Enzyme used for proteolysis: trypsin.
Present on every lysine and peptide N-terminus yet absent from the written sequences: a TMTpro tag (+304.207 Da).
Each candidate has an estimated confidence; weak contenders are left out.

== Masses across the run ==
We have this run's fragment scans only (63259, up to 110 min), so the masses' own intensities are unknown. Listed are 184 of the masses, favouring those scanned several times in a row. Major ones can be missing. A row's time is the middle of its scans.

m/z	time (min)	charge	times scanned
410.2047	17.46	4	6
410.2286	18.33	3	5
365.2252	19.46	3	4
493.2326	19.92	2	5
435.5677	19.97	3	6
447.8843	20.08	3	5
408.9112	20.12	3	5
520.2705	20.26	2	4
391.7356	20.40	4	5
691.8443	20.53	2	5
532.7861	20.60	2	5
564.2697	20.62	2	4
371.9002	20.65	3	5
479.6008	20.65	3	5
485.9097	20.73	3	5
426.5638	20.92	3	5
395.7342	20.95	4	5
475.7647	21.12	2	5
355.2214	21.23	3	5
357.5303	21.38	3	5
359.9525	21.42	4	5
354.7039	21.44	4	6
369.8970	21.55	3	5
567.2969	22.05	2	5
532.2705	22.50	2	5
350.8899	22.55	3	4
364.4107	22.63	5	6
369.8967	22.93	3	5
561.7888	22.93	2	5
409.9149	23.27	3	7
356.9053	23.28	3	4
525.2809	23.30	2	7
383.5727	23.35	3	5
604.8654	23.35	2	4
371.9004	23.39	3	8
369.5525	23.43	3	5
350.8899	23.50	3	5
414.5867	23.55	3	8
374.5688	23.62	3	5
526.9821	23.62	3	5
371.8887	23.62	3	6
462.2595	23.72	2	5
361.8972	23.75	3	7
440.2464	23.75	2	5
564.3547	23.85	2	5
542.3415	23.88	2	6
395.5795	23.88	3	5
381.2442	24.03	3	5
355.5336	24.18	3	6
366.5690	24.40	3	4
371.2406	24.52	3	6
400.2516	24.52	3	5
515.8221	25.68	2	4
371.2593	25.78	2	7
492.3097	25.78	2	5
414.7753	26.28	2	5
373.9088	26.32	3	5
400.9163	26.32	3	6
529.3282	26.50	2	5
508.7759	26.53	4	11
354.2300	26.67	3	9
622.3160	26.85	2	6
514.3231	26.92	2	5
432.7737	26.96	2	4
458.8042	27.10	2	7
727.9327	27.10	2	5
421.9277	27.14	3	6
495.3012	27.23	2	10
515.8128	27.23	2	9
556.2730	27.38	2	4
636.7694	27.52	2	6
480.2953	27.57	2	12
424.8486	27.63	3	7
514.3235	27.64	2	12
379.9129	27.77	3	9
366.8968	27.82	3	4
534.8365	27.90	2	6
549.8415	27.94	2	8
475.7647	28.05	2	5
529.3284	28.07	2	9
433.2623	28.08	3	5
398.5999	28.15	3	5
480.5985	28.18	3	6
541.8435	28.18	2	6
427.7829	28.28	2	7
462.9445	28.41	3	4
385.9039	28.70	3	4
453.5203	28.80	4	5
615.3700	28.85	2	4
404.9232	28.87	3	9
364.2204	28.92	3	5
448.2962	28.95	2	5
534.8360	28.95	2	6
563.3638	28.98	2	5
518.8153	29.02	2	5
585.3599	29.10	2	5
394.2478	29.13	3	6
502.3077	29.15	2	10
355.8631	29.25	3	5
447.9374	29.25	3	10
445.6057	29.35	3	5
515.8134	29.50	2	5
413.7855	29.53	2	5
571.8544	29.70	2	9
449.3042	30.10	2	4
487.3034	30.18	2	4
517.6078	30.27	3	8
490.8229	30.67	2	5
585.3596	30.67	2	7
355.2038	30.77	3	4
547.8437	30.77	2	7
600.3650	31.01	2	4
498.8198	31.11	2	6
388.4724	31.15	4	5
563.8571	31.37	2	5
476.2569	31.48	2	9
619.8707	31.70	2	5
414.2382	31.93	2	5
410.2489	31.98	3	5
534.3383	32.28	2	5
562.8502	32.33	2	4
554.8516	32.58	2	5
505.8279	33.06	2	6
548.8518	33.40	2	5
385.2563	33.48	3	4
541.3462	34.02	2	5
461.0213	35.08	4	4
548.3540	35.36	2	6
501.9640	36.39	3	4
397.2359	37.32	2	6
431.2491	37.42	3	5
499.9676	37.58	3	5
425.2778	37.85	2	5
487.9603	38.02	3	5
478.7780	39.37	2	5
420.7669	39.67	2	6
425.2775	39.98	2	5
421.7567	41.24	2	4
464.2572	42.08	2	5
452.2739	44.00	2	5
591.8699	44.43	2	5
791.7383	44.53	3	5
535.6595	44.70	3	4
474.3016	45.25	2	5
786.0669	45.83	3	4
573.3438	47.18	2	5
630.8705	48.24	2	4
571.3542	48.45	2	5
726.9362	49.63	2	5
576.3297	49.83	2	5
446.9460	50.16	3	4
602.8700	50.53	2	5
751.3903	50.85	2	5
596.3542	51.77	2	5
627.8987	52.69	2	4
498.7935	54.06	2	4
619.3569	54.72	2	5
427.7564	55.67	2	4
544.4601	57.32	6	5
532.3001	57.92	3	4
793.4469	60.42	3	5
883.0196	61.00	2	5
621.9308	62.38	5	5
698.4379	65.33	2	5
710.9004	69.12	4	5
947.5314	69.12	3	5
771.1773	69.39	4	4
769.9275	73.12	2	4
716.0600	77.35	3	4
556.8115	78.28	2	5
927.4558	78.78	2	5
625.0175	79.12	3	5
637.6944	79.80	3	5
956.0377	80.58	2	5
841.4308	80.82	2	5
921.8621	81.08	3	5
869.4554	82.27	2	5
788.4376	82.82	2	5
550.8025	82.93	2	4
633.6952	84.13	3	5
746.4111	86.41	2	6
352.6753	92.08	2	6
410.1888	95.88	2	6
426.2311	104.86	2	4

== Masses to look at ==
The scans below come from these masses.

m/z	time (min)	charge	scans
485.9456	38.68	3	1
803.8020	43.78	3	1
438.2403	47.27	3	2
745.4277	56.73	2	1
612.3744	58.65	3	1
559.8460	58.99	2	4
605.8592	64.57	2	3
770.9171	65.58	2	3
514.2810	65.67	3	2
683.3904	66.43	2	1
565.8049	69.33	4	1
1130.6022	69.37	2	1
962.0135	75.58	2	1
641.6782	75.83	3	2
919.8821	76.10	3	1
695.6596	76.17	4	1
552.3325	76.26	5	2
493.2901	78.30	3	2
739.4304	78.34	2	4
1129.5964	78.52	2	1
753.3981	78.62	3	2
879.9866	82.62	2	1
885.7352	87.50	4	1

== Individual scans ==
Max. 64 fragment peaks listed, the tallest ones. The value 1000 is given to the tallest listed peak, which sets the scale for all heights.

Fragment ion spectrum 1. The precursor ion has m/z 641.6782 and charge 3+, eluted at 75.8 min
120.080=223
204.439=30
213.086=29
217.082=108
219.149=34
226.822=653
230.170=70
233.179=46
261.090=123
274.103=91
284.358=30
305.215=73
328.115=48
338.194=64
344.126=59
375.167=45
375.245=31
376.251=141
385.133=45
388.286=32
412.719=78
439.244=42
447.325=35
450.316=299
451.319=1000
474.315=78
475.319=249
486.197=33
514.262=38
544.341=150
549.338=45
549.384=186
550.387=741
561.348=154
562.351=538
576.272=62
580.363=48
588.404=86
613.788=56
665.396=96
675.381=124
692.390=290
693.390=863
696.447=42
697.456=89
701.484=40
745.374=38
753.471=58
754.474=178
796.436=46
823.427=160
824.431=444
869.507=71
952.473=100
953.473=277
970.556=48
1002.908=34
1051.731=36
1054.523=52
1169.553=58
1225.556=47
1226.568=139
Sequence: AVSMMETDGFVK, firm, 99%
Fragment annotation:
y1+ 451.319
y2+ 550.387
y3+ 697.456
y4+ 754.474
y5+ 869.507
y6+ 970.556
b1+ 376.251
b2+ 475.319
b3+ 562.351
b4+ 693.390
b5+ 824.431
b6+ 953.473
b7+ 1054.523
b8+ 1169.553
b9+ 1226.568
b3-H2O+ 544.341
b4-H2O+ 675.381
a2+ 447.325
a4+ 665.396
a5+ 796.436
internal TD 217.082
internal ME 261.090
internal TDG 274.103
imm(F) 120.080
tag ion 305.215

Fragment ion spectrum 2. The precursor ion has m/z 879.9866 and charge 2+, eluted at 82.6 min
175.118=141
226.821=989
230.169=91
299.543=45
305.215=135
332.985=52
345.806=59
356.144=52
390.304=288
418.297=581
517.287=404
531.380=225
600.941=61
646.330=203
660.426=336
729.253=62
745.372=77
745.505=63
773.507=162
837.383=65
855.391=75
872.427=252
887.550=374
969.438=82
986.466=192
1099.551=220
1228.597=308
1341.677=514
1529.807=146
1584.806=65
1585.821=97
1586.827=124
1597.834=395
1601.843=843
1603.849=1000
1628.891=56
Sequence: IIEINPEEGWVR, firm, 99%
Fragment annotation:
y1+ 175.118
y4+ 517.287
y5+ 646.330
y7+ 872.427
y8+ 986.466
y9+ 1099.551
y10+ 1228.597
y11+ 1341.677
b1+ 418.297
b2+ 531.380
b3+ 660.426
b4+ 773.507
b5+ 887.550
y7-NH3+ 855.391
y8-NH3+ 969.438
a1+ 390.304
internal PEE 356.144
tag ion 305.215

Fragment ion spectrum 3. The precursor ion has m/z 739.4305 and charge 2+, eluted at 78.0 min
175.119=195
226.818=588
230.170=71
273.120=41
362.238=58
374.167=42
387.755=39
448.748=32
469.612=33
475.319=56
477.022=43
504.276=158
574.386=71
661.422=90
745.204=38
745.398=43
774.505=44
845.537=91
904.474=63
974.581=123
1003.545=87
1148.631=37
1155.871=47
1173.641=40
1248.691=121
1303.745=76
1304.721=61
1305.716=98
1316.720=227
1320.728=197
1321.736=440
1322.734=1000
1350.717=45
Sequence: GIVSIAELTDR, firm, 99%
Fragment annotation:
y1+ 175.119
y4+ 504.276
y8+ 904.474
y9+ 1003.545
b1+ 362.238
b2+ 475.319
b3+ 574.386
b4+ 661.422
b5+ 774.505
b6+ 845.537
b7+ 974.581
b10+ 1303.745
y2-NH3+ 273.120
y3-NH3+ 374.167

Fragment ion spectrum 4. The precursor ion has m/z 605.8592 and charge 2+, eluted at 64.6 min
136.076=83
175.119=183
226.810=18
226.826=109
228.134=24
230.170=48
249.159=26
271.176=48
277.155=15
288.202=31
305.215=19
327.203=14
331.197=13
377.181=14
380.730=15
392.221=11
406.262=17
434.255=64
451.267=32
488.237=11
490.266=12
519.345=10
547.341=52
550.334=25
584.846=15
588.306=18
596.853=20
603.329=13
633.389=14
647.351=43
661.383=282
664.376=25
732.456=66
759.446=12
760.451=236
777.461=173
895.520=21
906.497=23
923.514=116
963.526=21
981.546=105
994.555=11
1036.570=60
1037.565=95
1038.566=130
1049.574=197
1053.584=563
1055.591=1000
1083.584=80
Sequence: ELNVYLR, firm, 99%
Fragment annotation:
y1+ 175.119
y2+ 288.202
y3+ 451.267
y4+ 550.334
y5+ 664.376
y6+ 777.461
b1+ 434.255
b2+ 547.341
b3+ 661.383
b4+ 760.451
b5+ 923.514
y2-NH3+ 271.176
y5-NH3+ 647.351
a1+ 406.262
a2+ 519.345
a3+ 633.389
a4+ 732.456
a5+ 895.520
p-H2O++ 596.853
internal LNV 327.203
internal NVY 377.181
internal LNVY 490.266
imm(Y) 136.076
tag ion 305.215

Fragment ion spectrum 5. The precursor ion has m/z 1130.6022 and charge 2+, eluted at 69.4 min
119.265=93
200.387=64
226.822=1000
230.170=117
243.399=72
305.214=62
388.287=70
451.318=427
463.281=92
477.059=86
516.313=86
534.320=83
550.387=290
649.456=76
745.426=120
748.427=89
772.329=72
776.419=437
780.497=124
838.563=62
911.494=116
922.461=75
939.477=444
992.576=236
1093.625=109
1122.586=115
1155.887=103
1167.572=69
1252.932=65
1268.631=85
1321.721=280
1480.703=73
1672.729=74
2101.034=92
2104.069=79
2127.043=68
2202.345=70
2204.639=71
Sequence: GTANQYPMTPDMVVK, firm, 99%
Fragment annotation:
y1+ 451.318
y2+ 550.387
y3+ 649.456
y4+ 780.497
y6+ 992.576
y7+ 1093.625
y9+ 1321.721
b2+ 463.281
b3+ 534.320
b5+ 776.419
b6+ 939.477
b8+ 1167.572
b9+ 1268.631
b11+ 1480.703
b3-H2O+ 516.313
b6-NH3+ 922.461
a5+ 748.427
a6+ 911.494
tag ion 305.214

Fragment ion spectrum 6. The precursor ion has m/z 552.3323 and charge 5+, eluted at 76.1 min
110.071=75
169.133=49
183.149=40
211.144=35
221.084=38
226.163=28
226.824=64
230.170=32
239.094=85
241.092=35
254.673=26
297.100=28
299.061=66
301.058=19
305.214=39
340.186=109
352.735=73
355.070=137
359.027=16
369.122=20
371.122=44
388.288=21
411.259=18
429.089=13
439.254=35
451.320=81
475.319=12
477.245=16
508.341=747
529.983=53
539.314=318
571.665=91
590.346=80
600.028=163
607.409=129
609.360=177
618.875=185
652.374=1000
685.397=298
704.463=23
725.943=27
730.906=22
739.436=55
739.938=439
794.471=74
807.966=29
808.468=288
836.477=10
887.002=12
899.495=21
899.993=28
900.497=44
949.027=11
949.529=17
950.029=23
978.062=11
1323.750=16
Sequence: GLDVKDLEHPIEVPVGK, firm, 99%
Fragment annotation:
y1+ 451.320
y1++ 226.163
y2+ 508.341
y2++ 254.673
y3+ 607.409
y4+ 704.463
y4++ 352.735
b2+ 475.319
b3+ 590.346
b6++ 618.875
b8++ 739.938
b9++ 808.468
b9+++ 539.314
b10+++ 571.665
b11+++ 609.360
b12++ 978.062
b12+++ 652.374
b13+++ 685.397
internal PI-CO 183.149
internal PI 211.144
internal PIE 340.186
internal PIEV 439.254
internal LEHP 477.245
imm(H) 110.071
tag ion 305.214

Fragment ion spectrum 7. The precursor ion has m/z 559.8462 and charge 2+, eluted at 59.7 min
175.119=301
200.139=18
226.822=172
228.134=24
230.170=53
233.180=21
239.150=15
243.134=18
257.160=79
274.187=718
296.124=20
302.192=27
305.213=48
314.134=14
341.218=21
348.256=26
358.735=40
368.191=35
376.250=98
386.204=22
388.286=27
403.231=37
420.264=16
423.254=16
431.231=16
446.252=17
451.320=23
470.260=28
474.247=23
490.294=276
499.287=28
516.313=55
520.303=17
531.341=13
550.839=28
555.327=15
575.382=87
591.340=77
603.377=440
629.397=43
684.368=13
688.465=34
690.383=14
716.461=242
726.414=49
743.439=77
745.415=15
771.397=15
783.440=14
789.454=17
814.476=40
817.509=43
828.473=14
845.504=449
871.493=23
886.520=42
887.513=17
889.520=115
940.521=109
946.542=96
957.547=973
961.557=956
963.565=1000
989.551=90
Sequence: ANILEVR, firm, 99%
Fragment annotation:
y1+ 175.119
y2+ 274.187
y3+ 403.231
y4+ 516.313
y5+ 629.397
y6+ 743.439
b1+ 376.250
b2+ 490.294
b3+ 603.377
b4+ 716.461
b5+ 845.504
y2-NH3+ 257.160
y3-NH3+ 386.204
y4-NH3+ 499.287
y6-NH3+ 726.414
b5-NH3+ 828.473
a1+ 348.256
a3+ 575.382
a4+ 688.465
a5+ 817.509
p-H2O++ 550.839
internal NI-CO 200.139
internal NI 228.134
internal LE 243.134
internal NIL 341.218
internal NILE 470.260
tag ion 305.213

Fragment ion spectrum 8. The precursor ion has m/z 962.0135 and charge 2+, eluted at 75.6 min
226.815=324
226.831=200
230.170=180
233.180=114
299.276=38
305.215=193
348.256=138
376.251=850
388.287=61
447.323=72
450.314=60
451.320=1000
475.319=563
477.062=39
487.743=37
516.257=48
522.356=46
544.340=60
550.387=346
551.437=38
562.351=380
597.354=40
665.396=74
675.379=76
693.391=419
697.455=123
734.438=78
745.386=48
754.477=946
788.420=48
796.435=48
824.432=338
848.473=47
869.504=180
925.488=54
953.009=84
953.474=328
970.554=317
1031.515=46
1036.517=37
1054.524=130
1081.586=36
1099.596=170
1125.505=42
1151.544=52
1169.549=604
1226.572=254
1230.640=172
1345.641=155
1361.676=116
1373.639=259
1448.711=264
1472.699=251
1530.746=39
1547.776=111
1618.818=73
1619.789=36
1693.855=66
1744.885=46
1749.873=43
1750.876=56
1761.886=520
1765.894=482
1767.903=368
Same neutral mass as scan 1, in a different charge state and at about the same time. The peaks in common include scan 1's b8+, b9+, y1+, y2+, y3+, y4+, y5+ and y6+.
Sequence: AVSMMETDGFVK, firm, 99%
Fragment annotation:
y1+ 451.320
y2+ 550.387
y3+ 697.455
y4+ 754.477
y5+ 869.504
y6+ 970.554
y7+ 1099.596
y8+ 1230.640
y9+ 1361.676
y10+ 1448.711
y11+ 1547.776
b1+ 376.251
b2+ 475.319
b3+ 562.351
b4+ 693.391
b5+ 824.432
b6+ 953.474
b7+ 1054.524
b8+ 1169.549
b9+ 1226.572
b10+ 1373.639
b11+ 1472.699
y7-H2O+ 1081.586
y11-NH3+ 1530.746
b3-H2O+ 544.340
b4-H2O+ 675.379
b7-H2O+ 1036.517
b8-H2O+ 1151.544
a1+ 348.256
a2+ 447.323
a4+ 665.396
a5+ 796.435
a10+ 1345.641
p-H2O++ 953.009
tag ion 305.215

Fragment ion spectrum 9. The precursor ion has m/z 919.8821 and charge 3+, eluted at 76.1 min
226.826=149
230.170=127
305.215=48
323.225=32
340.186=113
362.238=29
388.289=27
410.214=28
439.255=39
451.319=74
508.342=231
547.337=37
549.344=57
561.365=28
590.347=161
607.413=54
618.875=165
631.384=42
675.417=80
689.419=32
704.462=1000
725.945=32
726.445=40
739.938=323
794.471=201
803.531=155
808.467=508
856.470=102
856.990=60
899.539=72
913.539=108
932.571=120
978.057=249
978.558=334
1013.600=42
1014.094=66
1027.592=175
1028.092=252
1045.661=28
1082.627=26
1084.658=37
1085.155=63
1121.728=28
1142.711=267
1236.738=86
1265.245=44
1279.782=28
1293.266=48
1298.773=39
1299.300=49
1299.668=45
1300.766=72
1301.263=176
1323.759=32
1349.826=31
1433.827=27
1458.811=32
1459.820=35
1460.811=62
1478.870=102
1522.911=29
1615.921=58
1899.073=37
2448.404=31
The same neutral mass as scan 6, at another charge and at about the same time. Recurring here: that scan's b6++, b8++, b9++, b12++, y1+, y2+, y3+ and y4+.
Sequence: GLDVKDLEHPIEVPVGK, firm, 99%
Fragment annotation:
y1+ 451.319
y2+ 508.342
y3+ 607.413
y4+ 704.462
y5+ 803.531
y6+ 932.571
y7+ 1045.661
y8+ 1142.711
y14++ 1084.658
b1+ 362.238
b3+ 590.347
b4+ 689.419
b5+ 1121.728
b5++ 561.365
b6+ 1236.738
b6++ 618.875
b7+ 1349.826
b7++ 675.417
b8+ 1478.870
b8++ 739.938
b9+ 1615.921
b9++ 808.467
b10++ 856.990
b11++ 913.539
b12++ 978.057
b13++ 1027.592
y9-H2O++ 631.384
internal PIE 340.186
internal PIEV 439.255
tag ion 305.215
b12++ iso1 978.558
b13++ iso1 1028.092
y14++ iso1 1085.155

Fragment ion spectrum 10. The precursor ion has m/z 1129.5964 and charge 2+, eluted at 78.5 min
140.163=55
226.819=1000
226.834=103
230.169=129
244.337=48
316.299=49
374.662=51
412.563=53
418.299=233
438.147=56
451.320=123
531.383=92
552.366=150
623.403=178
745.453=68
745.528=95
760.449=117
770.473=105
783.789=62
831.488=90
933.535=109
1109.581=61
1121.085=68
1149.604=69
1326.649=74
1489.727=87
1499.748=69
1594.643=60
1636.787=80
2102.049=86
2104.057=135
Sequence: LINDAYDSEYFATK, firm, 99%
Fragment annotation:
y1+ 451.320
y2+ 552.366
y3+ 623.403
y4+ 770.473
y5+ 933.535
y7+ 1149.604
b1+ 418.299
b2+ 531.383
b4+ 760.449
b5+ 831.488
b7+ 1109.581
p-NH3++ 1121.085

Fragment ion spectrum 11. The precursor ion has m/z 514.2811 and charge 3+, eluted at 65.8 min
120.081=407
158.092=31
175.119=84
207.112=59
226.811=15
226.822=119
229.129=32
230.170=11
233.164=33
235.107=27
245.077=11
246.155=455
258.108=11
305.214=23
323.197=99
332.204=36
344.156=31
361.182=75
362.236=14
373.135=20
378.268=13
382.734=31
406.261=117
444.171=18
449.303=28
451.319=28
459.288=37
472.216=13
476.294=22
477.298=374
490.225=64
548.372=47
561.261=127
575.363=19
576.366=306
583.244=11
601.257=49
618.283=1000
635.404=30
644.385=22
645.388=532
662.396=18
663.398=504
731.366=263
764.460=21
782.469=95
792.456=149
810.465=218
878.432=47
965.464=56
Sequence: TAVSFLGAEDAR, firm, 99%
Fragment annotation:
y1+ 175.119
y2+ 246.155
y3+ 361.182
y4+ 490.225
y5+ 561.261
y6+ 618.283
y7+ 731.366
y8+ 878.432
y9+ 965.464
b1+ 406.261
b2+ 477.298
b3+ 576.366
b4+ 663.398
b5+ 810.465
y1-NH3+ 158.092
y2-NH3+ 229.129
y3-NH3+ 344.156
y4-H2O+ 472.216
y6-NH3+ 601.257
b2-H2O+ 459.288
b4-H2O+ 645.388
b5-H2O+ 792.456
a1+ 378.268
a2+ 449.303
a3+ 548.372
a4+ 635.404
a5+ 782.469
internal SF-CO 207.112
internal SF 235.107
internal ED 245.077
internal GAE 258.108
internal GAED 373.135
imm(F) 120.081
tag ion 305.214

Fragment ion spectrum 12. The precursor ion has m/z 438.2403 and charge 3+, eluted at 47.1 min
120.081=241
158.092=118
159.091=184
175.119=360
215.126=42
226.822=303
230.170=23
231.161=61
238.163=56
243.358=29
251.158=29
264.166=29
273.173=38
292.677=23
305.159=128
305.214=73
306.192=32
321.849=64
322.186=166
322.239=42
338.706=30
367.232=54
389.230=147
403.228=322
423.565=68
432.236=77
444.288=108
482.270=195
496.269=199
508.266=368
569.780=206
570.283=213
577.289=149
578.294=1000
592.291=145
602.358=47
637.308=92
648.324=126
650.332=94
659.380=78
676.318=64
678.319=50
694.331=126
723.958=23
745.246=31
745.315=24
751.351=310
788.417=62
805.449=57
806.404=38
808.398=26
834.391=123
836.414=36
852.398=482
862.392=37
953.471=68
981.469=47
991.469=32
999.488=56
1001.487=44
Sequence: RTGGEWFR, firm, 99%
Fragment annotation:
y1+ 175.119
y2+ 322.186
y3+ 508.266
y4+ 637.308
y5+ 694.331
y6+ 751.351
y7+ 852.398
b1++ 231.161
b4++ 338.706
b5+ 805.449
b5++ 403.228
b6++ 496.269
y1-NH3+ 158.092
y2-NH3+ 305.159
y5-H2O+ 676.318
y7-H2O+ 834.391
b2-NH3++ 273.173
b3-NH3+ 602.358
b4-NH3+ 659.380
b5-NH3+ 788.417
p-H2O+++ 432.236
imm(F) 120.081
imm(W) 159.091
tag ion 305.214

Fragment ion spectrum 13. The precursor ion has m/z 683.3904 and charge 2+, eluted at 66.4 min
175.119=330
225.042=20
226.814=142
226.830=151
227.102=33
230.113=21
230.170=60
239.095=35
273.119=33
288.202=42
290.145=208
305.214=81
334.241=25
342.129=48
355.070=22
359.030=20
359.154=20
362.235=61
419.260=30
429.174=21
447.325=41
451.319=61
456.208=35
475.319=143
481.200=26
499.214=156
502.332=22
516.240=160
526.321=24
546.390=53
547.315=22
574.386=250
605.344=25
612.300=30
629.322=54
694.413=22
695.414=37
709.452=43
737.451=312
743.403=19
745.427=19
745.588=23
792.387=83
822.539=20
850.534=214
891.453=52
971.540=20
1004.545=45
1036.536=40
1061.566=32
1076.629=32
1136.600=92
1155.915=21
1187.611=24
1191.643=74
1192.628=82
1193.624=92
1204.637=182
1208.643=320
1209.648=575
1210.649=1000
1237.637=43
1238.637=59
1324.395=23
Sequence: GLVYLPEDR, firm, 99%
Fragment annotation:
y1+ 175.119
y2+ 290.145
y4+ 516.240
y5+ 629.322
y6+ 792.387
y7+ 891.453
y8+ 1004.545
b1+ 362.235
b2+ 475.319
b3+ 574.386
b4+ 737.451
b5+ 850.534
b7+ 1076.629
y2-NH3+ 273.119
y4-NH3+ 499.214
y5-NH3+ 612.300
a1+ 334.241
a2+ 447.325
a3+ 546.390
a4+ 709.452
a5+ 822.539
internal PED 342.129
tag ion 305.214

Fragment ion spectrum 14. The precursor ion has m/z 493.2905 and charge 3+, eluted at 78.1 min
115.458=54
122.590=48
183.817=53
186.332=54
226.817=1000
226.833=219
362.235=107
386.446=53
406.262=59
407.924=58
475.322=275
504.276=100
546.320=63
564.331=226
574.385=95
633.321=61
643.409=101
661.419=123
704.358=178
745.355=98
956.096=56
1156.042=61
Same neutral mass as scan 3, at another charge and at about the same time. Recurring here: that scan's b1+, b2+, b3+, b4+ and y4+.
Sequence: GIVSIAELTDR, firm, 99%
Fragment annotation:
y4+ 504.276
y5+ 633.321
y6+ 704.358
b1+ 362.235
b2+ 475.322
b3+ 574.385
b4+ 661.419
b4-H2O+ 643.409

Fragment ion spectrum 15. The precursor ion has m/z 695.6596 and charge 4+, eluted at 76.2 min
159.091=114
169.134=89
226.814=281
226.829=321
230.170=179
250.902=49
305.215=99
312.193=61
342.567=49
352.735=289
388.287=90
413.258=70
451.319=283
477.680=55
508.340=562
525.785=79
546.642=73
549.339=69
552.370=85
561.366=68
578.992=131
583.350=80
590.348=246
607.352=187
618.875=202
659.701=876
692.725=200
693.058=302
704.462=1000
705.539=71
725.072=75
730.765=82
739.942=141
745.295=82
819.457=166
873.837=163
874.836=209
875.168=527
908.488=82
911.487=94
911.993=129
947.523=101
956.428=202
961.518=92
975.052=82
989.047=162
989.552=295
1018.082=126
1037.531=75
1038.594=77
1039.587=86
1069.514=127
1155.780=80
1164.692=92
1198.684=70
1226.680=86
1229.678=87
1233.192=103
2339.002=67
Sequence: none found

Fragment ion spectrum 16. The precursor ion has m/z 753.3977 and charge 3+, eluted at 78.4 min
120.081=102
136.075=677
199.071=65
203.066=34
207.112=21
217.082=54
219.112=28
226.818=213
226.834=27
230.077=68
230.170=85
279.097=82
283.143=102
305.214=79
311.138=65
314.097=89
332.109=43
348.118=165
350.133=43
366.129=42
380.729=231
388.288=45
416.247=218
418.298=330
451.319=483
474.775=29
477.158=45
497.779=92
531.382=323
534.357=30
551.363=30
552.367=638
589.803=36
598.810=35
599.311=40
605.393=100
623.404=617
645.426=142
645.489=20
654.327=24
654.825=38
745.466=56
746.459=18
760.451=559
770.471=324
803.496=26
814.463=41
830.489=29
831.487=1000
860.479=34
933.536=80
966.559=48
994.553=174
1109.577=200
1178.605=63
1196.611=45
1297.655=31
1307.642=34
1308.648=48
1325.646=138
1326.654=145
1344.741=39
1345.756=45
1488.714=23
Same neutral mass as scan 10, in a different charge state and at about the same time. Recurring here: that scan's b4+, b5+, b7+, y1+, y2+, y3+, y4+ and y5+.
Sequence: LINDAYDSEYFATK, firm, 99%
Fragment annotation:
y1+ 451.319
y2+ 552.367
y3+ 623.404
y4+ 770.471
y5+ 933.536
b1+ 418.298
b2+ 531.382
b3+ 645.426
b4+ 760.451
b5+ 831.487
b6+ 994.553
b7+ 1109.577
b8+ 1196.611
b9+ 1325.646
b10+ 1488.714
y2-H2O+ 534.357
y3-H2O+ 605.393
b5-NH3+ 814.463
b8-H2O+ 1178.605
b9-H2O+ 1307.642
a5+ 803.496
a6+ 966.559
a9+ 1297.655
internal SE-H2O 199.071
internal DS 203.066
internal SE 217.082
internal FA 219.112
internal ND 230.077
internal YD 279.097
internal YF-CO 283.143
internal YF 311.138
internal DSE-H2O 314.097
internal DSE 332.109
internal YDS-H2O 348.118
internal DAY 350.133
internal YDS 366.129
imm(F) 120.081
imm(Y) 136.075
tag ion 305.214
b9-H2O+ iso1 1308.648
b9+ iso1 1326.654

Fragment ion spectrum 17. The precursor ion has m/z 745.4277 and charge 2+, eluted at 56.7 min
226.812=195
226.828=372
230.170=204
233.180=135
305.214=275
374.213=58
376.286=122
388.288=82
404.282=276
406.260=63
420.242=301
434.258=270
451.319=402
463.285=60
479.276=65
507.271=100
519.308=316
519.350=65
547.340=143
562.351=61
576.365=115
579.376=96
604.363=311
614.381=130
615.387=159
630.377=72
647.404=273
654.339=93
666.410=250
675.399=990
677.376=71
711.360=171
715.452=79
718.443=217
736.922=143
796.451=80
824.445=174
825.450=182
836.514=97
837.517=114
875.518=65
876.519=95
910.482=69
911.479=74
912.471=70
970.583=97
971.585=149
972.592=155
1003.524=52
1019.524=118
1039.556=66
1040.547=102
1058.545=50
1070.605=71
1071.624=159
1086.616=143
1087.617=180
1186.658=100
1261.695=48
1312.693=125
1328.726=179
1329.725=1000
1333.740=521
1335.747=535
Sequence: DSFGISQK, firm, 99%
Fragment annotation:
y1+ 451.319
y2+ 579.376
y3+ 666.410
y5+ 836.514
y7+ 1070.605
b1+ 420.242
b2+ 507.271
b3+ 654.339
b4+ 711.360
b5+ 824.445
b6+ 911.479
y2-NH3+ 562.351
a2+ 479.276
a5+ 796.451
p-NH3++ 736.922
tag ion 305.214
b5+ iso1 825.450

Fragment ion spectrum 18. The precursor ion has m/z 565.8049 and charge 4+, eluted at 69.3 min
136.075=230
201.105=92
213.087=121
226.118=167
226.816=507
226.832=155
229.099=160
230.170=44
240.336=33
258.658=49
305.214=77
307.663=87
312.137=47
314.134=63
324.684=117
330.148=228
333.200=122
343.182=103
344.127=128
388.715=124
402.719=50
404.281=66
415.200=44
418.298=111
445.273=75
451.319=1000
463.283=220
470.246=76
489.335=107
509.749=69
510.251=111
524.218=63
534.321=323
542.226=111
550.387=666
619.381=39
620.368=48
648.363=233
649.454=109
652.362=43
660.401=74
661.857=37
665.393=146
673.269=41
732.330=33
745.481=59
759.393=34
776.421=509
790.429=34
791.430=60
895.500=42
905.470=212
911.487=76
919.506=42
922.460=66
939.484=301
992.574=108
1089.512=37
Same neutral mass as scan 5, at another charge and at about the same time. Recurring here: that scan's b2+, b3+, b5+, b6+, y1+, y2+, y3+ and y6+.
Sequence: GTANQYPMTPDMVVK, firm, 99%
Fragment annotation:
y1+ 451.319
y2+ 550.387
y3+ 649.454
y6+ 992.574
b2+ 463.283
b3+ 534.321
b4+ 648.363
b5+ 776.421
b6+ 939.484
y9-H2O++ 652.362
b2-H2O+ 445.273
b5-NH3+ 759.393
b6-NH3+ 922.460
a4+ 620.368
a6+ 911.487
internal PM-CO 201.105
internal PD 213.087
internal PM 229.099
internal PMT-H2O 312.137
internal TPD 314.134
internal PMT 330.148
internal PDM 344.127
internal PMTPD 542.226
internal PMTPDM 673.269
imm(Y) 136.075
tag ion 305.214

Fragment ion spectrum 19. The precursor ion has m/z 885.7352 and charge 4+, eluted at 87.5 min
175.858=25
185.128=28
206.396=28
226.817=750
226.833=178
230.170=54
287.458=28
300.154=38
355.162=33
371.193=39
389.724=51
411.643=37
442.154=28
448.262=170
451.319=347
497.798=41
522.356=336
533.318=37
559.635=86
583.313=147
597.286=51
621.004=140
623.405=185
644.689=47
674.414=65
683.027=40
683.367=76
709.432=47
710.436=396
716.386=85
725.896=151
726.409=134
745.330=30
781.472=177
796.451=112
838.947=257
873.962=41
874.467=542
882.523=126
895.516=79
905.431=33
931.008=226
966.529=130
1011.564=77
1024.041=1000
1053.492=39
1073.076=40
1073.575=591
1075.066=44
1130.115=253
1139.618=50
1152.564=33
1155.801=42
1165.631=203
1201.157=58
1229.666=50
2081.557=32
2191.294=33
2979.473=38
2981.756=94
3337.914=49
Sequence: AGYSLVVADRNPEAIADVIAAGAETASTAK, firm, 99%
Fragment annotation:
y1+ 451.319
y2+ 522.356
y3+ 623.405
y4+ 710.436
y5+ 781.472
y6+ 882.523
y7+ 1011.564
y9+ 1139.618
b4+ 683.367
b5+ 796.451
b6+ 895.516
b11++ 725.896
b13++ 838.947
b14++ 874.467
b15++ 931.008
b16++ 966.529
b17++ 1024.041
b18++ 1073.575
b19++ 1130.115
b20++ 1165.631
b21++ 1201.157
b22++ 1229.666
internal AI 185.128
internal IAD 300.154
internal AIAD 371.193
internal PEAIAD 597.286

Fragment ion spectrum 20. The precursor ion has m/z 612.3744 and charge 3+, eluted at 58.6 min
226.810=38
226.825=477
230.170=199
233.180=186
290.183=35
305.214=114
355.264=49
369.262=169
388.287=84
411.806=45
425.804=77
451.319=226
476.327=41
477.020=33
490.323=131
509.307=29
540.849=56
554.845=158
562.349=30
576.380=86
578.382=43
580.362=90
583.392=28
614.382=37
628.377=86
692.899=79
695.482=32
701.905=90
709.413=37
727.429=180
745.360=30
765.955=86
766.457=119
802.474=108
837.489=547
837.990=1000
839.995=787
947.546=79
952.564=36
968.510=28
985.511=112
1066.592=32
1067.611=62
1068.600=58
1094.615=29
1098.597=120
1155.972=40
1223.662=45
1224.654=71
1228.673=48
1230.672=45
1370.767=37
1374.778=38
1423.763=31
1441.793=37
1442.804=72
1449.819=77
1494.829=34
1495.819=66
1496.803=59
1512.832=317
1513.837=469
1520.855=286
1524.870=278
Sequence: KIEEFEK, firm, 99%
Fragment annotation:
y1+ 451.319
y2+ 580.362
y3+ 727.429
y5+ 985.511
y6+ 1098.597
b1++ 369.262
b2++ 425.804
b3++ 490.323
b4++ 554.845
b5++ 628.377
b6++ 692.899
y2-H2O+ 562.349
y3-H2O+ 709.413
tag ion 305.214

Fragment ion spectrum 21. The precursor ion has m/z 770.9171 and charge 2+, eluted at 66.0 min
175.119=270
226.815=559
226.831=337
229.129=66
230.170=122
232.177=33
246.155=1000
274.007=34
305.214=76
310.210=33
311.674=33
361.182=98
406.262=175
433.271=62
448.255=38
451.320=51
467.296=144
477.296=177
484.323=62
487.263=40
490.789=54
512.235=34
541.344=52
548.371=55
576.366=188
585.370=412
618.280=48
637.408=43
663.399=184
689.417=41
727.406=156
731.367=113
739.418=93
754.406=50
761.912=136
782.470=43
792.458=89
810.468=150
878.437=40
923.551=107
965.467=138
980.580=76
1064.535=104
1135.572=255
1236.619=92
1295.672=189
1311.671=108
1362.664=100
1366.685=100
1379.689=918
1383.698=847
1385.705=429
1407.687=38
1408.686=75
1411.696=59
Same neutral mass as scan 11, in a different charge state and at about the same time. The peaks in common include that scan's b5+, y1+, y2+, y3+, y6+, y7+, y8+ and y9+.
Sequence: TAVSFLGAEDAR, firm, 99%
Fragment annotation:
y1+ 175.119
y2+ 246.155
y3+ 361.182
y6+ 618.280
y7+ 731.367
y8+ 878.437
y9+ 965.467
y10+ 1064.535
y11+ 1135.572
b1+ 406.262
b2+ 477.296
b3+ 576.366
b4+ 663.399
b5+ 810.468
b6+ 923.551
b7+ 980.580
b10+ 1295.672
y2-NH3+ 229.129
b5-H2O+ 792.458
a3+ 548.371
a5+ 782.470
p-H2O++ 761.912
tag ion 305.214

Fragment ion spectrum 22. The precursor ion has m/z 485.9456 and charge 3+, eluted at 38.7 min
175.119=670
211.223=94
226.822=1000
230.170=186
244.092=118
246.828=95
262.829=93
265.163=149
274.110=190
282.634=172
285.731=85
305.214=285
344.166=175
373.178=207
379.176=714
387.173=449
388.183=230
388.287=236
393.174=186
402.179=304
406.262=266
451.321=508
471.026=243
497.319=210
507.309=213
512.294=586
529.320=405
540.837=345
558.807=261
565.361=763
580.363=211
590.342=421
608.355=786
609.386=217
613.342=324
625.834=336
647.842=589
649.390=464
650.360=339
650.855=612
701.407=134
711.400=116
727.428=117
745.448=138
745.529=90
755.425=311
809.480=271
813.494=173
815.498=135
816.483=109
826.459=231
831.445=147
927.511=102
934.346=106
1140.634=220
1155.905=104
Sequence: TTTFATPTRR, firm, 99%
Fragment annotation:
y1+ 175.119
y4+ 529.320
y4++ 265.163
y6+ 701.407
b1+ 406.262
b2+ 507.309
b3+ 608.355
b4+ 755.425
b5+ 826.459
b6+ 927.511
y4-NH3+ 512.294
y5-NH3+ 613.342
y7-NH3+ 831.445
b3-H2O+ 590.342
a3+ 580.363
a4+ 727.428
tag ion 305.214

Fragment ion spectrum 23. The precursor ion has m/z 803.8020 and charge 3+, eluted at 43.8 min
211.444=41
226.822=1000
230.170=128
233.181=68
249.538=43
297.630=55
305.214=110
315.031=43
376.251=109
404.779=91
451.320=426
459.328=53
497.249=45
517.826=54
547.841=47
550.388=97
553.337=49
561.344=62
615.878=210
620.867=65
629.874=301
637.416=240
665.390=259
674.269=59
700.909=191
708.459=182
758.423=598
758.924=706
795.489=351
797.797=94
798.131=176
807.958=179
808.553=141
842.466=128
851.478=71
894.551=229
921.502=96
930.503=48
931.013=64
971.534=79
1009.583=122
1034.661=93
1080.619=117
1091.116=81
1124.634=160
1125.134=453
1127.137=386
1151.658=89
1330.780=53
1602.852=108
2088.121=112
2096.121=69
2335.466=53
Sequence: AKPESHAADVSASVK, firm, 99%
Fragment annotation:
y1+ 451.320
y2+ 550.388
y3+ 637.416
y4+ 708.459
y5+ 795.489
y6+ 894.551
y7+ 1009.583
y8+ 1080.619
y9+ 1151.658
b1+ 376.251
b2+ 808.553
b2++ 404.779
b4++ 517.826
b5++ 561.344
b6++ 629.874
b7++ 665.390
b8++ 700.909
b9++ 758.423
b10++ 807.958
b11++ 851.478
b13++ 930.503
b6-H2O++ 620.867
b11-H2O++ 842.466
b13-H2O++ 921.502
b14-NH3++ 971.534
p-H2O+++ 797.797
p-NH3+++ 798.131
tag ion 305.214
b9++ iso1 758.924
b13++ iso1 931.013

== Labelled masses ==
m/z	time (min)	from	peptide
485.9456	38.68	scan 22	TTTFATPTRR
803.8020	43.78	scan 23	AKPESHAADVSASVK
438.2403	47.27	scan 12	RTGGEWFR
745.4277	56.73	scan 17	DSFGISQK
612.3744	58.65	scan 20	KIEEFEK
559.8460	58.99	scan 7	ANILEVR
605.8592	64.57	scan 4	ELNVYLR
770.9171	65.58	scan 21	TAVSFLGAEDAR
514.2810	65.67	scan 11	TAVSFLGAEDAR
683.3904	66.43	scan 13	GLVYLPEDR
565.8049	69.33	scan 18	GTANQYPMTPDMVVK
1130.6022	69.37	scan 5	GTANQYPMTPDMVVK
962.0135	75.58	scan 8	AVSMMETDGFVK
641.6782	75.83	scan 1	AVSMMETDGFVK
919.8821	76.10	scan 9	GLDVKDLEHPIEVPVGK
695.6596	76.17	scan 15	unlabelled
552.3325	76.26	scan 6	GLDVKDLEHPIEVPVGK
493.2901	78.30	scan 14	GIVSIAELTDR
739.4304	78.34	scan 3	GIVSIAELTDR
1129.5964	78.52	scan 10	LINDAYDSEYFATK
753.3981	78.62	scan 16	LINDAYDSEYFATK
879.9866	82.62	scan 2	IIEINPEEGWVR
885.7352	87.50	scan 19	AGYSLVVADRNPEAIADVIAAGAETASTAK